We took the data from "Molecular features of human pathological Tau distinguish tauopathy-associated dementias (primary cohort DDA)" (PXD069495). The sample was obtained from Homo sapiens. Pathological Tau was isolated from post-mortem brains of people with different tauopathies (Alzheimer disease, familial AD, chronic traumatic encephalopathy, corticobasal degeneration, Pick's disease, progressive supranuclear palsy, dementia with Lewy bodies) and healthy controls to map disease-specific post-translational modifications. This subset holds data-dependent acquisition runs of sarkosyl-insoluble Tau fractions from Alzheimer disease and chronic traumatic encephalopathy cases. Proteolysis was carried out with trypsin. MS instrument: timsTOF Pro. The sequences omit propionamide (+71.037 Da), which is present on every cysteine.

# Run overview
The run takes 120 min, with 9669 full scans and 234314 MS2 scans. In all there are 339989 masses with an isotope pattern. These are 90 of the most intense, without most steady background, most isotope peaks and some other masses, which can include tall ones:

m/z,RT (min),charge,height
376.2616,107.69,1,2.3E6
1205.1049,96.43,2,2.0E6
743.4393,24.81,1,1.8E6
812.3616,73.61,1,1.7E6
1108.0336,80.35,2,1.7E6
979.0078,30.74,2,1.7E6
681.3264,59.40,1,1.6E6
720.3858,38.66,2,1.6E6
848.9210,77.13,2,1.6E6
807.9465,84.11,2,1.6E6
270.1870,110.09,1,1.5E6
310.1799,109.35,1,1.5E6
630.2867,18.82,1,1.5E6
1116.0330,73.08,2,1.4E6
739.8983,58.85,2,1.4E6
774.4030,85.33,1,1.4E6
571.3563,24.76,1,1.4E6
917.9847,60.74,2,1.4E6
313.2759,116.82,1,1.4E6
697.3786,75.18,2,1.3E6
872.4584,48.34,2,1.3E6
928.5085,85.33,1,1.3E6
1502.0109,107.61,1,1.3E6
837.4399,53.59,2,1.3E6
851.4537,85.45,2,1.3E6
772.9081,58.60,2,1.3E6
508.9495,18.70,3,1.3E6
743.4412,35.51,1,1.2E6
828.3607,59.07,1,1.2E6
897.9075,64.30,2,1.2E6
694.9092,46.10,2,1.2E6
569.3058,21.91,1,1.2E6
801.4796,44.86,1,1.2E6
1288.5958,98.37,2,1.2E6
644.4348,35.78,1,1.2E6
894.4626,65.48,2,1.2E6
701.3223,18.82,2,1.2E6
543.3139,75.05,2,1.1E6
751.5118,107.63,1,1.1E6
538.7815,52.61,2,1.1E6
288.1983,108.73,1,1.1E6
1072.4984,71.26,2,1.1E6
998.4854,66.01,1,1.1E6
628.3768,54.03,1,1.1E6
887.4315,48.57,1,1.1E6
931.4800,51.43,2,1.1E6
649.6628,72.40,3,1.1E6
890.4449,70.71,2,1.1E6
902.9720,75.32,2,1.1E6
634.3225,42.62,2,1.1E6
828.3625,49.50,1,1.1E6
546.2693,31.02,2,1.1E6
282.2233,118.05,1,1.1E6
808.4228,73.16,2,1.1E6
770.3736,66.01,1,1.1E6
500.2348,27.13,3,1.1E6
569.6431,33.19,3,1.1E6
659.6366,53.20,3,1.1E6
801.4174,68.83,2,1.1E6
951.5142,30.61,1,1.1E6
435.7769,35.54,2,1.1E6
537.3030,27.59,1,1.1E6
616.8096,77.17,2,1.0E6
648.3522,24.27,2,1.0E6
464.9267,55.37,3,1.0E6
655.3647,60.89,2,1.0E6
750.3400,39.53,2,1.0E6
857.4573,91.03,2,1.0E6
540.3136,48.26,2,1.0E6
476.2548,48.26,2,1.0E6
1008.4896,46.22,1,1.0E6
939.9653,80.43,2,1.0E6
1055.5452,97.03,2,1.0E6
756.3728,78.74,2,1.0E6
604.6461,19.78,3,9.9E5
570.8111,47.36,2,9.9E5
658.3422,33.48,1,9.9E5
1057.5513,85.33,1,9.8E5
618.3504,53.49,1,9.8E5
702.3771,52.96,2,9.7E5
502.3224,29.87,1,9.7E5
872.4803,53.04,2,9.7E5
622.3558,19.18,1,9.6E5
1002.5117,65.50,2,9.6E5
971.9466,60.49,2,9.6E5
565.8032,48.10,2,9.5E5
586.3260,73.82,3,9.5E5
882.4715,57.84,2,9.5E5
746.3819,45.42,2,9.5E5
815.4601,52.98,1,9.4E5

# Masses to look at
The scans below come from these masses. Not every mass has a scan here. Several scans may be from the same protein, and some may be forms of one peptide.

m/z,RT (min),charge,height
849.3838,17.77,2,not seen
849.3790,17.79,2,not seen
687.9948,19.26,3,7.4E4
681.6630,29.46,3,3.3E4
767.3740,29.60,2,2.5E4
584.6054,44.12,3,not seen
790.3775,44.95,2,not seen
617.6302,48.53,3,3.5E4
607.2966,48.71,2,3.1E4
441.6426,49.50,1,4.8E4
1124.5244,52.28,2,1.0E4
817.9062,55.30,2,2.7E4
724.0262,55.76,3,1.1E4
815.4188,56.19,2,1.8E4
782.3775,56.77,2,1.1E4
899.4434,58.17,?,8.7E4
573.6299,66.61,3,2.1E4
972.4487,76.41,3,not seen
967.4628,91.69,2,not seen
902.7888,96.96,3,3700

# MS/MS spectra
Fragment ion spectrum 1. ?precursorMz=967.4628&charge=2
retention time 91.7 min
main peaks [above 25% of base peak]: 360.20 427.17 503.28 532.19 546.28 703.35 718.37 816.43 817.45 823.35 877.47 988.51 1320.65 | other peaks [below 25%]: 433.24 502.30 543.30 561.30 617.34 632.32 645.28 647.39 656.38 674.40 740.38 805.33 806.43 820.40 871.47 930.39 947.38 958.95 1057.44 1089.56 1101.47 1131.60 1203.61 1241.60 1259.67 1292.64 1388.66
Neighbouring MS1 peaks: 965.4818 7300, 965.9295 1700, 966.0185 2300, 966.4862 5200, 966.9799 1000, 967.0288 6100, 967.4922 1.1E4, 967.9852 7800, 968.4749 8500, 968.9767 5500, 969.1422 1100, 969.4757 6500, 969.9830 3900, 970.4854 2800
Ion assignments: 360.20 y4; 546.28 y5 +W; 806.43 y7 +FL; 877.47 y8 +A; 823.35 b8; 1057.44 b10 +SF; 805.33 b8-H2O; 958.95 prec-NH3(2+)
Assignment: SASSLTM(ox)ESFAFLWAGGR
Conf.: 0.75
From: Heterogeneous nuclear ribonucleoprotein U (HNRNPU, Q00839), if the peptide is right

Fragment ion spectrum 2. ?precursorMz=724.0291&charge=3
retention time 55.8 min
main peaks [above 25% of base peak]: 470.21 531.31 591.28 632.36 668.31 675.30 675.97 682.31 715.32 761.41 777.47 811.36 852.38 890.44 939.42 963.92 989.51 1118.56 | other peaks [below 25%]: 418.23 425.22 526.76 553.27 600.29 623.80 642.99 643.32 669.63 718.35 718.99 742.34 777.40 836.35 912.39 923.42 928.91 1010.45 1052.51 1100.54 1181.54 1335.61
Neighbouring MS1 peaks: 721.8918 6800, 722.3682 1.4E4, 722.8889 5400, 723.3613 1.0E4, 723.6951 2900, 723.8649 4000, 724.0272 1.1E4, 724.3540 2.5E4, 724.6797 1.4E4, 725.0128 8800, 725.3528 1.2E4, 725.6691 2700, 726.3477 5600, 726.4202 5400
Ion assignments: 418.23 y4; 531.31 y5 +I; 632.36 y6 +T; 761.41 y7 +E; 890.44 y8 +E; 989.51 y9 +V; 1118.56 y10 +E; 425.22 b4; 553.27 b5 +Q; 682.31 b6 +E; 811.36 b7 +E; 939.42 b8 +Q; 470.21 b8(2+); 1052.51 b9 +I; 526.76 b9(2+); 1181.54 b10 +E; 591.28 b10(2+); 1100.54 y10-H2O; 718.35 prec-NH3(3+)
Assignment: TSHVQEEQIEVEETIEAAK
Conf.: 0.99
From: Neurofilament light polypeptide (NEFL, P07196)

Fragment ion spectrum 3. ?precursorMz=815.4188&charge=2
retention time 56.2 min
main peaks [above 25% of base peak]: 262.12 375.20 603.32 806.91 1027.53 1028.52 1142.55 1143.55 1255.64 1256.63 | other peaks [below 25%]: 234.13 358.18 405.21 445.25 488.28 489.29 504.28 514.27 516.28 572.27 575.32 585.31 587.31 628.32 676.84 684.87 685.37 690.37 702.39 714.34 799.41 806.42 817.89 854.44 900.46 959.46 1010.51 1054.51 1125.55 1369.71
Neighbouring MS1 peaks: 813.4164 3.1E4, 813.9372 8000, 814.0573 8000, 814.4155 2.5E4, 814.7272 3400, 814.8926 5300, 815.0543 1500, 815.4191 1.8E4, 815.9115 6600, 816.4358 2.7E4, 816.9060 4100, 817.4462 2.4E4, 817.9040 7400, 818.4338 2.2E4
Ion assignments: 445.25 y4; 516.28 y5 +A; 702.39 y7 +VS; 514.27 y10(2+) +QT(-h2o)N; 1142.55 y11 +D; 1255.64 y12 +L; 628.32 y12(2+); 684.87 y13(2+) +I; 262.12 b2 +NF; 375.20 b3 +I; 488.28 b4 +L; 603.32 b5 +D; 1027.53 b9; 1256.63 b12 +SAA; 685.37 y7-NH3; 799.41 y8-NH3; 1125.55 y11-NH3; 358.18 b3-NH3; 585.31 b5-H2O; 714.34 b6-NH3; 1010.51 b9-NH3; 234.13 a2; 575.32 a5; 806.42 prec-H2O(2+); 806.91 prec-NH3(2+)
Assignment: NFILDQT(-h2o)NVSAAAQR
Conf.: 0.85
From: Heterogeneous nuclear ribonucleoprotein U (HNRNPU, Q00839)

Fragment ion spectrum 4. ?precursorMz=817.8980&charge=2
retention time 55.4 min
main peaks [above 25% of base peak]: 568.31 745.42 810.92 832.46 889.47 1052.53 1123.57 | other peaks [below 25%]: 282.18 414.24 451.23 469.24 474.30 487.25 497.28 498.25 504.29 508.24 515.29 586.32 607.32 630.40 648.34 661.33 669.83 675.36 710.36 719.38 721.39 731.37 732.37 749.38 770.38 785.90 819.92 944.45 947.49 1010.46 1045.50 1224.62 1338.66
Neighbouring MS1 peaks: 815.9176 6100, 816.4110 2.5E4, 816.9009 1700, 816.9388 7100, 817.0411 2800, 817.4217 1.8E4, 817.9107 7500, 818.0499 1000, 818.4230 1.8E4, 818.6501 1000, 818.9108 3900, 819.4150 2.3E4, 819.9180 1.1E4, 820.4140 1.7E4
Ion assignments: 607.32 y5; 770.38 y6 +Y; 944.45 y8 +SS; 1045.50 y9 +T; 1010.46 b10-H2O
Assignment: AYGGLQTSSYLMSTR
Conf.: 0.85
From: Neurofilament light polypeptide (NEFL, P07196)

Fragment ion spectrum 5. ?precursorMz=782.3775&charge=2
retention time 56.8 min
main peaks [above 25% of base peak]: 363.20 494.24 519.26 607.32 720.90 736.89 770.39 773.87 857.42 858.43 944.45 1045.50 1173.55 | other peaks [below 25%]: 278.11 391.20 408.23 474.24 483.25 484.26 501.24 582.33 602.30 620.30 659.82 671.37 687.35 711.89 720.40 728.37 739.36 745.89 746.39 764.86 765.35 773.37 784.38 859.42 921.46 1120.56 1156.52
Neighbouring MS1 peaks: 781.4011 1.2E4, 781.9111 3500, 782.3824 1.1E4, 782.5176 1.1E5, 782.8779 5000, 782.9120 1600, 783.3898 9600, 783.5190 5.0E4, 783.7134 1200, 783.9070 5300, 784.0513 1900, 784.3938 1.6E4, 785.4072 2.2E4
Relative to scan 4, the neutral mass is about 71.04 Da lighter. Shared peaks include that scan's y5, y6, y8 and y9.
Ion assignments: 363.20 y3 +STR; 494.24 y4 +M; 607.32 y5 +L; 770.39 y6 +Y; 857.42 y7 +S; 944.45 y8 +S; 1045.50 y9 +T; 1173.55 y10 +Q; 278.11 b3 +YGG; 391.20 b4 +L; 519.26 b5 +Q; 620.30 b6 +T; 1156.52 y10-NH3; 501.24 b5-H2O; 602.30 b6-H2O; 773.37 prec-H2O(2+); 773.87 prec-NH3(2+)
Assignment: YGGLQTSSYLMSTR
Conf.: 0.99
From: Neurofilament light polypeptide (NEFL, P07196)

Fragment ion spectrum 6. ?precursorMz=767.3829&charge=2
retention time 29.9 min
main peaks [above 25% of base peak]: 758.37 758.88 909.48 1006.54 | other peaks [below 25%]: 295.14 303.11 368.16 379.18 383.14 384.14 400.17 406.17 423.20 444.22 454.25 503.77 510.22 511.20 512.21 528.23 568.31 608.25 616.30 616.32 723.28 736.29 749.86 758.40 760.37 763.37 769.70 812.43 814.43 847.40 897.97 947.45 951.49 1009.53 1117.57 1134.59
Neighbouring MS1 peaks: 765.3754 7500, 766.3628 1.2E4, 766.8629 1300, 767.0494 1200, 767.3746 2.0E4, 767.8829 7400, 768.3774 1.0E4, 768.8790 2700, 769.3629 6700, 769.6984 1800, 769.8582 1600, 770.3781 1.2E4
Ion assignments: 616.32 y5; 812.43 y7 +PV; 909.48 y8 +P; 1006.54 y9 +P; 503.77 y9(2+); 1134.59 y10 +Q; 400.17 b3 +QPC; 528.23 b4 +Q; 1117.57 y10-NH3; 383.14 b3-NH3; 510.22 b4-H2O; 511.20 b4-NH3; 608.25 b5-NH3; 758.37 prec-H2O(2+); 758.88 prec-NH3(2+); 303.11 internal CQ
Assignment: QPCQPPPVCPTPK
Conf.: 0.90
From: Small proline-rich protein 2A (SPRR2A, P35326) (or a close relative)

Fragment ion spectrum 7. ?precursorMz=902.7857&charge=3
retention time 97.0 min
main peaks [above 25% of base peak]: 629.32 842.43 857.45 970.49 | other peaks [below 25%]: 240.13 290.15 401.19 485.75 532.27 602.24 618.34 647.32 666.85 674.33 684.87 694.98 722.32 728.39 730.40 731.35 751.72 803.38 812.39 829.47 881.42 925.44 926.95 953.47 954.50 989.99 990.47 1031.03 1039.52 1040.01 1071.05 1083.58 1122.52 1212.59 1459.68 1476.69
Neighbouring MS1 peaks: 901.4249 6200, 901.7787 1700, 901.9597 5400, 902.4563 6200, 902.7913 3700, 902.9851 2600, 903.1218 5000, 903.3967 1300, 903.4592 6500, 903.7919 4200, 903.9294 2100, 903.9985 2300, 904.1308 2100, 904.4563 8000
Ion assignments: 290.15 y2 +DR; 532.27 y4 +LE; 629.32 y5 +P; 728.39 y6 +V; 842.43 y7 +N; 970.49 y8 +Q; 485.75 y8(2+); 1083.58 y9 +I; 925.44 y15(2+); 240.13 b2 +(pyro)-EK; 647.32 b5 +PYF; 857.45 b7 +PI; 954.50 b8 +P; 1212.59 b10 +EE; 1476.69 b12 +YT; 812.39 b13(2+) +F; 989.99 b16(2+) +IQN; 1039.52 b17(2+) +V; 953.47 y8-NH3; 1459.68 b12-NH3; 803.38 b13-H2O(2+); 1040.01 b17(2+) iso1
Assignment: (pyro)-EKPYFPIPEEYTFIQNVPLEDR
Conf.: 0.25
From: Heterogeneous nuclear ribonucleoprotein U (HNRNPU, Q00839), if the peptide is right

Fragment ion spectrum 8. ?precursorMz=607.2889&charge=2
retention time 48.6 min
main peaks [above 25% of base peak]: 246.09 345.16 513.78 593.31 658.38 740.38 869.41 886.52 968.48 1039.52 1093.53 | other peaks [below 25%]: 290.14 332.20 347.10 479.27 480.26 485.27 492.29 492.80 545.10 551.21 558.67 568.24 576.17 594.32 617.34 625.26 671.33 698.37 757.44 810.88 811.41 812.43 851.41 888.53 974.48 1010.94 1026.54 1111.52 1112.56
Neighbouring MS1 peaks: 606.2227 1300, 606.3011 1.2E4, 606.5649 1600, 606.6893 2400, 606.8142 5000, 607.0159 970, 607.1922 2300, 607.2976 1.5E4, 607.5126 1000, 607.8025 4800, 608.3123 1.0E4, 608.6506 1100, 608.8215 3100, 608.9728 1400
Ion assignments: 332.20 y3 +GQK; 479.27 y4 +F; 593.31 y5 +N; 740.38 y6 +F; 869.41 y7 +E; 968.48 y8 +V; 1039.52 y9 +A; 246.09 b2 +CA; 345.16 b3 +V; 851.41 y7-H2O
Assignment: CAVEFNFGQK
Conf.: 0.99
From: Heterogeneous nuclear ribonucleoprotein U (HNRNPU, Q00839)

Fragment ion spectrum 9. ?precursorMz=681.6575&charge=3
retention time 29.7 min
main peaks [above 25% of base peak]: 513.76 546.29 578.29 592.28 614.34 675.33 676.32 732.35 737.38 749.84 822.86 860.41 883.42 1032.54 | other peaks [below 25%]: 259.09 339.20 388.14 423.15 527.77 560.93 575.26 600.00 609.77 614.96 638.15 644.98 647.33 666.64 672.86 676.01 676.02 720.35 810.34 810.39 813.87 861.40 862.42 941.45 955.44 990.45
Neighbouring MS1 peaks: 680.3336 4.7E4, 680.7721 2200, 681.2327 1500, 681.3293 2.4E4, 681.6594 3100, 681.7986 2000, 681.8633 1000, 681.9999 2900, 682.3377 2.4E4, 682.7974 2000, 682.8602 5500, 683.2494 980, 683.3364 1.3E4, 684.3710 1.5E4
Ion assignments: 546.29 y5; 675.33 y6 +E; 732.35 y7 +G; 860.41 y9 +GA; 672.86 y13(2+); 737.38 y14(2+) +E; 955.44 b8; 527.77 b9(2+) +V; 592.28 b10(2+) +E; 813.87 b15(2+); 423.15 b4-H2O; 259.09 internal EE; 388.14 internal EEE
Assignment: (pyro)-EAEEEEKKVEGAGEEQAAK
Conf.: 0.50
From: Neurofilament light polypeptide (NEFL, P07196), if the peptide is right

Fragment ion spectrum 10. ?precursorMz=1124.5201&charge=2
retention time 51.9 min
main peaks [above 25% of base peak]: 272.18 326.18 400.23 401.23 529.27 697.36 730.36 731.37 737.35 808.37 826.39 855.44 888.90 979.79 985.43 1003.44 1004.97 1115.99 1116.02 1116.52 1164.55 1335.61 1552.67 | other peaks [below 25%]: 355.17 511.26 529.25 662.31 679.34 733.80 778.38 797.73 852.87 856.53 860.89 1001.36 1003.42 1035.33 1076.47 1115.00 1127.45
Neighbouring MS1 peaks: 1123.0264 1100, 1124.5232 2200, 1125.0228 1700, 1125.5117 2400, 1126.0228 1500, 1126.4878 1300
Ion assignments: 272.18 y2 +PR; 400.23 y3 +Q; 730.36 y6 +GSW; 1335.61 y12; 888.90 y17(2+); 1003.44 y19(2+) +TQ; 529.27 b5; 697.36 b7 +PA; 826.39 b8 +E; 326.18 b3-H2O; 511.26 b5-H2O; 679.34 b7-H2O; 808.37 b8-H2O; 1115.99 prec-NH3(2+)
Assignment: ELTQGPAESSSLSGCGSWQPR
Conf.: 0.90
From: Folliculin (FLCN, Q8NFG4)

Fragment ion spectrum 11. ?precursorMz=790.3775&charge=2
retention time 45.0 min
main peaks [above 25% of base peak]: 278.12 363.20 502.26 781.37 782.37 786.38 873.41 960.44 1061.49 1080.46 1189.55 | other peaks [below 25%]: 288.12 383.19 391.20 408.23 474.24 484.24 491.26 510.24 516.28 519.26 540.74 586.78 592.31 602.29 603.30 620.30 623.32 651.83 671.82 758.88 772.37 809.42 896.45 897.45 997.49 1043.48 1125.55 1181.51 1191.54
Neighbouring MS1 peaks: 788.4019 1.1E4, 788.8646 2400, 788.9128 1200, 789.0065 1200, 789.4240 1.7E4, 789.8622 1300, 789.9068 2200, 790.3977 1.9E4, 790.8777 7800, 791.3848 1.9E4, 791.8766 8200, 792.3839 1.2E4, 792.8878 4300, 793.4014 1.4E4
Relative to scan 5, the neutral mass is about 16.00 Da heavier. Shared peaks include that scan's b3, b4, b5, b6 and y3. Shifted by that mass: scan 5's y4 to 510.24, y5 to 623.32, y6 to 786.38, y7 to 873.41, y8 to 960.44.
Ion assignments: 363.20 y3 +STR; 510.24 y4 +M(ox); 623.32 y5 +L; 786.38 y6 +Y; 873.41 y7 +S; 960.44 y8 +S; 1061.49 y9 +T; 1189.55 y10 +Q; 278.12 b3 +YGG; 391.20 b4 +L; 519.26 b5 +Q; 620.30 b6 +T; 809.42 y7-CH4SO; 896.45 y8-CH4SO; 997.49 y9-CH4SO; 1043.48 y9-H2O; 1125.55 y10-CH4SO; 671.82 y12-NH3(2+); 602.29 b6-H2O; 491.26 a5; 592.31 a6; 781.37 prec-H2O(2+)
Assignment: YGGLQTSSYLM(ox)STR
Conf.: 0.99
From: Neurofilament light polypeptide (NEFL, P07196)

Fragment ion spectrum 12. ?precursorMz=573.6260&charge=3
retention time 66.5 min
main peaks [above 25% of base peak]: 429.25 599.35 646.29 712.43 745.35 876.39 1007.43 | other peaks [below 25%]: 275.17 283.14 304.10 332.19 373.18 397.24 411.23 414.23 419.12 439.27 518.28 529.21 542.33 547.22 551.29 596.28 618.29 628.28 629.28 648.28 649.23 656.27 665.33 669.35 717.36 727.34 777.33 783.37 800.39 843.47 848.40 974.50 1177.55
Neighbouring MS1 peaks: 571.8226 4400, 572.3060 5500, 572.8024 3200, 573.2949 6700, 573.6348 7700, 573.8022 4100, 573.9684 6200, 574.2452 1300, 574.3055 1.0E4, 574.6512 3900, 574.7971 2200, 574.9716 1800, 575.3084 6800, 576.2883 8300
Ion assignments: 275.17 y3 +AGK; 332.19 y4 +G; 429.25 y5 +P; 542.33 y6 +L; 599.35 y7 +G; 712.43 y8 +I; 843.47 y9 +M; 974.50 y10 +M; 547.22 b4; 646.29 b5 +V; 745.35 b6 +V; 373.18 b6(2+); 876.39 b7 +M; 1007.43 b8 +M; 1177.55 b10 +IG; 529.21 b4-H2O; 628.28 b5-H2O; 727.34 b6-H2O; 618.29 a5; 717.36 a6; 848.40 a7; 283.14 internal PGAG; 304.10 internal CE; 419.12 internal DCE
Assignment: KDCEVVMMIGLPGAGK
Conf.: 0.99
From: Heterogeneous nuclear ribonucleoprotein U (HNRNPU, Q00839)

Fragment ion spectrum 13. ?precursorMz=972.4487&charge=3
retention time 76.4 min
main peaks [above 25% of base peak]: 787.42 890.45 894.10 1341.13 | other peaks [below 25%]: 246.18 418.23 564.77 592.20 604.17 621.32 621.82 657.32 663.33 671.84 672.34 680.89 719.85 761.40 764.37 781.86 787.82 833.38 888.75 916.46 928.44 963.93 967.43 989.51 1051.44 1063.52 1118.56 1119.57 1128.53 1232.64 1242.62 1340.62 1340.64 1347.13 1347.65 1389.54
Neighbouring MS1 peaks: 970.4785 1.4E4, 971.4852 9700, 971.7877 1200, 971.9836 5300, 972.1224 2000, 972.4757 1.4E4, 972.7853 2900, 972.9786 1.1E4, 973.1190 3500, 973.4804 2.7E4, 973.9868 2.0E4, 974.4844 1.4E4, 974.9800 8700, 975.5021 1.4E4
Ion assignments: 418.23 y4; 761.40 y7 +ETI; 890.45 y8 +E; 989.51 y9 +V; 1118.56 y10 +E; 1341.13 y23(2+); 963.93 b16(2+); 671.84 y12-H2O(2+); 672.34 y12-NH3(2+); 1340.62 b23-H2O(2+)
Assignment: SFPSYYTSHVQEEQ(deam)IEVEETIEAAK
Conf.: 0.35
Also possible: SFPSYYTSHVQ(deam)EEQIEVEETIEAAK 0.35; SFPSYYTSHVQEEQIEVEETIEAAK with an M+1 precursor 0.10
From: Neurofilament light polypeptide (NEFL, P07196), if the peptide is right

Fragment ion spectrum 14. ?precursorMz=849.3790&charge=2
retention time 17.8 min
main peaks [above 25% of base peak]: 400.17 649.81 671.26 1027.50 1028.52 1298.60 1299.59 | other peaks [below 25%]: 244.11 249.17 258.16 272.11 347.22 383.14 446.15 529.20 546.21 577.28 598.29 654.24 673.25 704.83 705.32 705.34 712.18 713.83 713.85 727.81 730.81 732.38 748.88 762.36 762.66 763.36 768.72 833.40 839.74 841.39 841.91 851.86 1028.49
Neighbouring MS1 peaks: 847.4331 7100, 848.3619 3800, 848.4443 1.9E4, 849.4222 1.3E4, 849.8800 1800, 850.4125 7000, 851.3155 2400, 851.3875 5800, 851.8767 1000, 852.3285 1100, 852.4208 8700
Ion assignments: 577.28 y4; 705.34 y5 +Q; 833.40 y6 +Q; 1027.50 y8 +PP; 1298.60 y10 +PC; 713.83 y11(2+) +Q; 762.36 y12(2+) +P; 272.11 b2 +CP; 400.17 b3 +Q; 671.26 b5 +PC; 705.32 y11-NH3(2+); 383.14 b3-NH3; 654.24 b5-NH3; 244.11 a2; 1299.59 y10 iso1
Assignment: CPQPCPPQQCQQK
Conf.: 0.99
From: Small proline-rich protein 2A (SPRR2A, P35326) (or a close relative)

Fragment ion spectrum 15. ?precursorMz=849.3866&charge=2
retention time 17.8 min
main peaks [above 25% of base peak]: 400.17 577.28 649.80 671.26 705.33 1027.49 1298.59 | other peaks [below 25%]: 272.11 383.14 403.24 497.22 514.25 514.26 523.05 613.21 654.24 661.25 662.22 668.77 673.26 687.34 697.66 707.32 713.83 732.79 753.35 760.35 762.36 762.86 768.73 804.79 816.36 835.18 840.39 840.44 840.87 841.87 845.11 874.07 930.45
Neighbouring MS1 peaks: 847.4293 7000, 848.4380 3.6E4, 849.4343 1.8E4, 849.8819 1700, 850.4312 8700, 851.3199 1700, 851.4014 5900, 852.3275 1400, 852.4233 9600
Same precursor as scan 14 and at about the same time. Shared peaks include that scan's b3, b5, y4, y5, y8, y10, y11(2+) and y12(2+).
Ion assignments: 403.24 y3 +QQK; 577.28 y4 +C; 705.33 y5 +Q; 930.45 y7 +PQ; 1027.49 y8 +P; 514.26 y8(2+); 1298.59 y10 +PC; 649.80 y10(2+); 713.83 y11(2+) +Q; 762.36 y12(2+) +P; 272.11 b2 +CP; 400.17 b3 +Q; 497.22 b4 +P; 671.26 b5 +C; 816.36 y6-NH3; 383.14 b3-NH3; 654.24 b5-NH3; 840.39 prec-H2O(2+); 840.87 prec-NH3(2+); 762.86 y12(2+) iso1
Assignment: CPQPCPPQQCQQK
Conf.: 0.99
From: Small proline-rich protein 2A (SPRR2A, P35326) (or a close relative)

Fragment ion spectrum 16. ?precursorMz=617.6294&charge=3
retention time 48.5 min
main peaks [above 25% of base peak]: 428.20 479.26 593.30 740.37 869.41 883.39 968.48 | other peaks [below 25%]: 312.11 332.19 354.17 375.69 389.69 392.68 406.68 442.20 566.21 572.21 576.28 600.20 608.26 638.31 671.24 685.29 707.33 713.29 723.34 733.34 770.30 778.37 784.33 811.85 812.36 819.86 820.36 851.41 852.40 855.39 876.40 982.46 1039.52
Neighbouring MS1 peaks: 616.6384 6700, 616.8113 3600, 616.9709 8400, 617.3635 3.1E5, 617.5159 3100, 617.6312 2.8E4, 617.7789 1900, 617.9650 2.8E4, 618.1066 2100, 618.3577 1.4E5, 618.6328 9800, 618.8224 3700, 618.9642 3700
Compared with scan 8, the neutral mass is about 637.30 Da heavier. Recurring here: scan 8's y3, y4, y5, y6, y7, y8 and y9. Moved by the same mass: that scan's b2 to 883.39 (b7 here), b3 to 982.46 (b8 here).
Ion assignments: 332.19 y3 +GQK; 479.26 y4 +F; 593.30 y5 +N; 740.37 y6 +F; 869.41 y7 +E; 968.48 y8 +V; 1039.52 y9 +A; 819.86 y13(2+); 876.40 y14(2+) +L; 638.31 b5; 812.36 b6 +C; 406.68 b6(2+); 883.39 b7 +A; 442.20 b7(2+); 982.46 b8 +V; 576.28 y5-NH3; 723.34 y6-NH3; 851.41 y7-H2O; 312.11 internal CH; 600.20 internal CHNC; 820.36 y13(2+) iso1
Assignment: VLCHNCAVEFNFGQK
Conf.: 0.99
From: Heterogeneous nuclear ribonucleoprotein U (HNRNPU, Q00839)

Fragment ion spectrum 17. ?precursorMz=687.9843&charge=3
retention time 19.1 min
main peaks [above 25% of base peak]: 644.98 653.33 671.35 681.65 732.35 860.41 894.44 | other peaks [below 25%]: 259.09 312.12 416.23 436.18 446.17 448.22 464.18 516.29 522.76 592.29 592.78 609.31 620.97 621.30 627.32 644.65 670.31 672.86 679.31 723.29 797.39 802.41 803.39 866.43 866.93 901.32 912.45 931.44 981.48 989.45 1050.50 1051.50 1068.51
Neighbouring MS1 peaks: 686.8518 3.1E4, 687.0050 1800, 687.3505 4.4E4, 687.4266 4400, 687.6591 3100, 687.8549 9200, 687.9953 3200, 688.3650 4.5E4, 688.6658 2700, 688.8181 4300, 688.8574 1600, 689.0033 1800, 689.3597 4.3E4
Ion assignments: 732.35 y7; 803.39 y8 +A; 860.41 y9 +G; 989.45 y10 +E; 672.86 y13(2+) +KKV; 866.43 y16(2+) +EEE; 620.97 y17(3+) +E; 312.12 b3-H2O; 592.29 b10-H2O(2+); 681.65 prec-H2O(3+); 621.30 y17(3+) iso1; 866.93 y16(2+) iso1
Assignment: EAEEEEKKVEGAGEEQAAK with an M+1 precursor
Conf.: 0.45
From: Neurofilament light polypeptide (NEFL, P07196), if the peptide is right

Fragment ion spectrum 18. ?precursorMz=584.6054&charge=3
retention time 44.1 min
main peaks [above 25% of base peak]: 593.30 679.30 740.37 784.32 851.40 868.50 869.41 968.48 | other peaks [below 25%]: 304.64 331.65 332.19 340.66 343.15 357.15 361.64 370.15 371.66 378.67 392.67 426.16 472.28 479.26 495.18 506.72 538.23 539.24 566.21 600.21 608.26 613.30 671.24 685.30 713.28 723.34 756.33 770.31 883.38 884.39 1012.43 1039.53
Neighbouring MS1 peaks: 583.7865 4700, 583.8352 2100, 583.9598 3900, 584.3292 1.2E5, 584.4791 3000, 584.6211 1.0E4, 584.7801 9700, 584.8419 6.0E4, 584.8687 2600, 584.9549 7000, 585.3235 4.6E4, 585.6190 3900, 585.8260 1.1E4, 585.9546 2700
Compared with scan 16, the neutral mass is about 99.07 Da lighter. Recurring here: scan 16's y3, y4, y5, y6, y7, y8 and y9. Moved by the same mass, divided by the ion's charge: that scan's b5 to 539.24 (b4 here), b6 to 713.28 (b5 here), b6(2+) to 357.15 (b5(2+) here), b7 to 784.32 (b6 here), b7(2+) to 392.67 (b6(2+) here).
Ion assignments: 332.19 y3 +GQK; 479.26 y4 +F; 593.30 y5 +N; 740.37 y6 +F; 869.41 y7 +E; 968.48 y8 +V; 1039.53 y9 +A; 539.24 b4; 713.28 b5 +C; 357.15 b5(2+); 784.32 b6 +A; 392.67 b6(2+); 883.38 b7 +V; 1012.43 b8 +E; 506.72 b8(2+); 723.34 y6-NH3; 851.40 y7-H2O; 756.33 a6; 426.16 internal CHN; 538.23 internal EFNF; 884.39 b7 iso1
Assignment: LCHNCAVEFNFGQK
Conf.: 0.99
From: Heterogeneous nuclear ribonucleoprotein U (HNRNPU, Q00839)

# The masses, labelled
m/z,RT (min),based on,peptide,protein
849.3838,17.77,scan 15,CPQPCPPQQCQQK,SPRR2A (or a close relative)
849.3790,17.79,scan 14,CPQPCPPQQCQQK,SPRR2A (or a close relative)
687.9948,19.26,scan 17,EAEEEEKKVEGAGEEQAAK with an M+1 precursor (only a guess),"NEFL, if the peptide is right"
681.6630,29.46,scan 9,(pyro)-EAEEEEKKVEGAGEEQAAK (uncertain),"NEFL, if the peptide is right"
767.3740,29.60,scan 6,QPCQPPPVCPTPK,SPRR2A (or a close relative)
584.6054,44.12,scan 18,LCHNCAVEFNFGQK,HNRNPU
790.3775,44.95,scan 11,YGGLQTSSYLM(ox)STR,NEFL
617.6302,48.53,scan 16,VLCHNCAVEFNFGQK,HNRNPU
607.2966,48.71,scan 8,CAVEFNFGQK,HNRNPU
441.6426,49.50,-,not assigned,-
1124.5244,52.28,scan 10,ELTQGPAESSSLSGCGSWQPR,FLCN
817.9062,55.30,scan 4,AYGGLQTSSYLMSTR,NEFL
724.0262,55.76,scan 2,TSHVQEEQIEVEETIEAAK,NEFL
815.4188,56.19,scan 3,NFILDQT(-h2o)NVSAAAQR,HNRNPU
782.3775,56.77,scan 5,YGGLQTSSYLMSTR,NEFL
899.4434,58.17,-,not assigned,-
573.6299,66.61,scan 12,KDCEVVMMIGLPGAGK,HNRNPU
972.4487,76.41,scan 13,SFPSYYTSHVQEEQ(deam)IEVEETIEAAK (only a guess),"NEFL, if the peptide is right"
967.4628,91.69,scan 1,SASSLTM(ox)ESFAFLWAGGR (uncertain),"HNRNPU, if the peptide is right"
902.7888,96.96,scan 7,(pyro)-EKPYFPIPEEYTFIQNVPLEDR (only a guess),"HNRNPU, if the peptide is right"

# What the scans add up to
- Scans 2, 4, 5 and 11: 3 peptides of Neurofilament light polypeptide (NEFL, P07196). These scans cover residues 423-437 and 444-462 of its 543 residues. Scans 9, 13 and 17 may belong here too.
- Scans 3, 8, 12, 16 and 18: 5 peptides of Heterogeneous nuclear ribonucleoprotein U (HNRNPU, Q00839). These scans cover residues 448-462, 495-510 and 576-590 of its 825 residues. Scans 1 and 7 may belong here too.
- Scans 6, 14 and 15: 2 peptides of Small proline-rich protein 2A (SPRR2A, P35326). These scans cover residues 10-22 and 41-53 of its 72 residues. Each could also come from a close relative.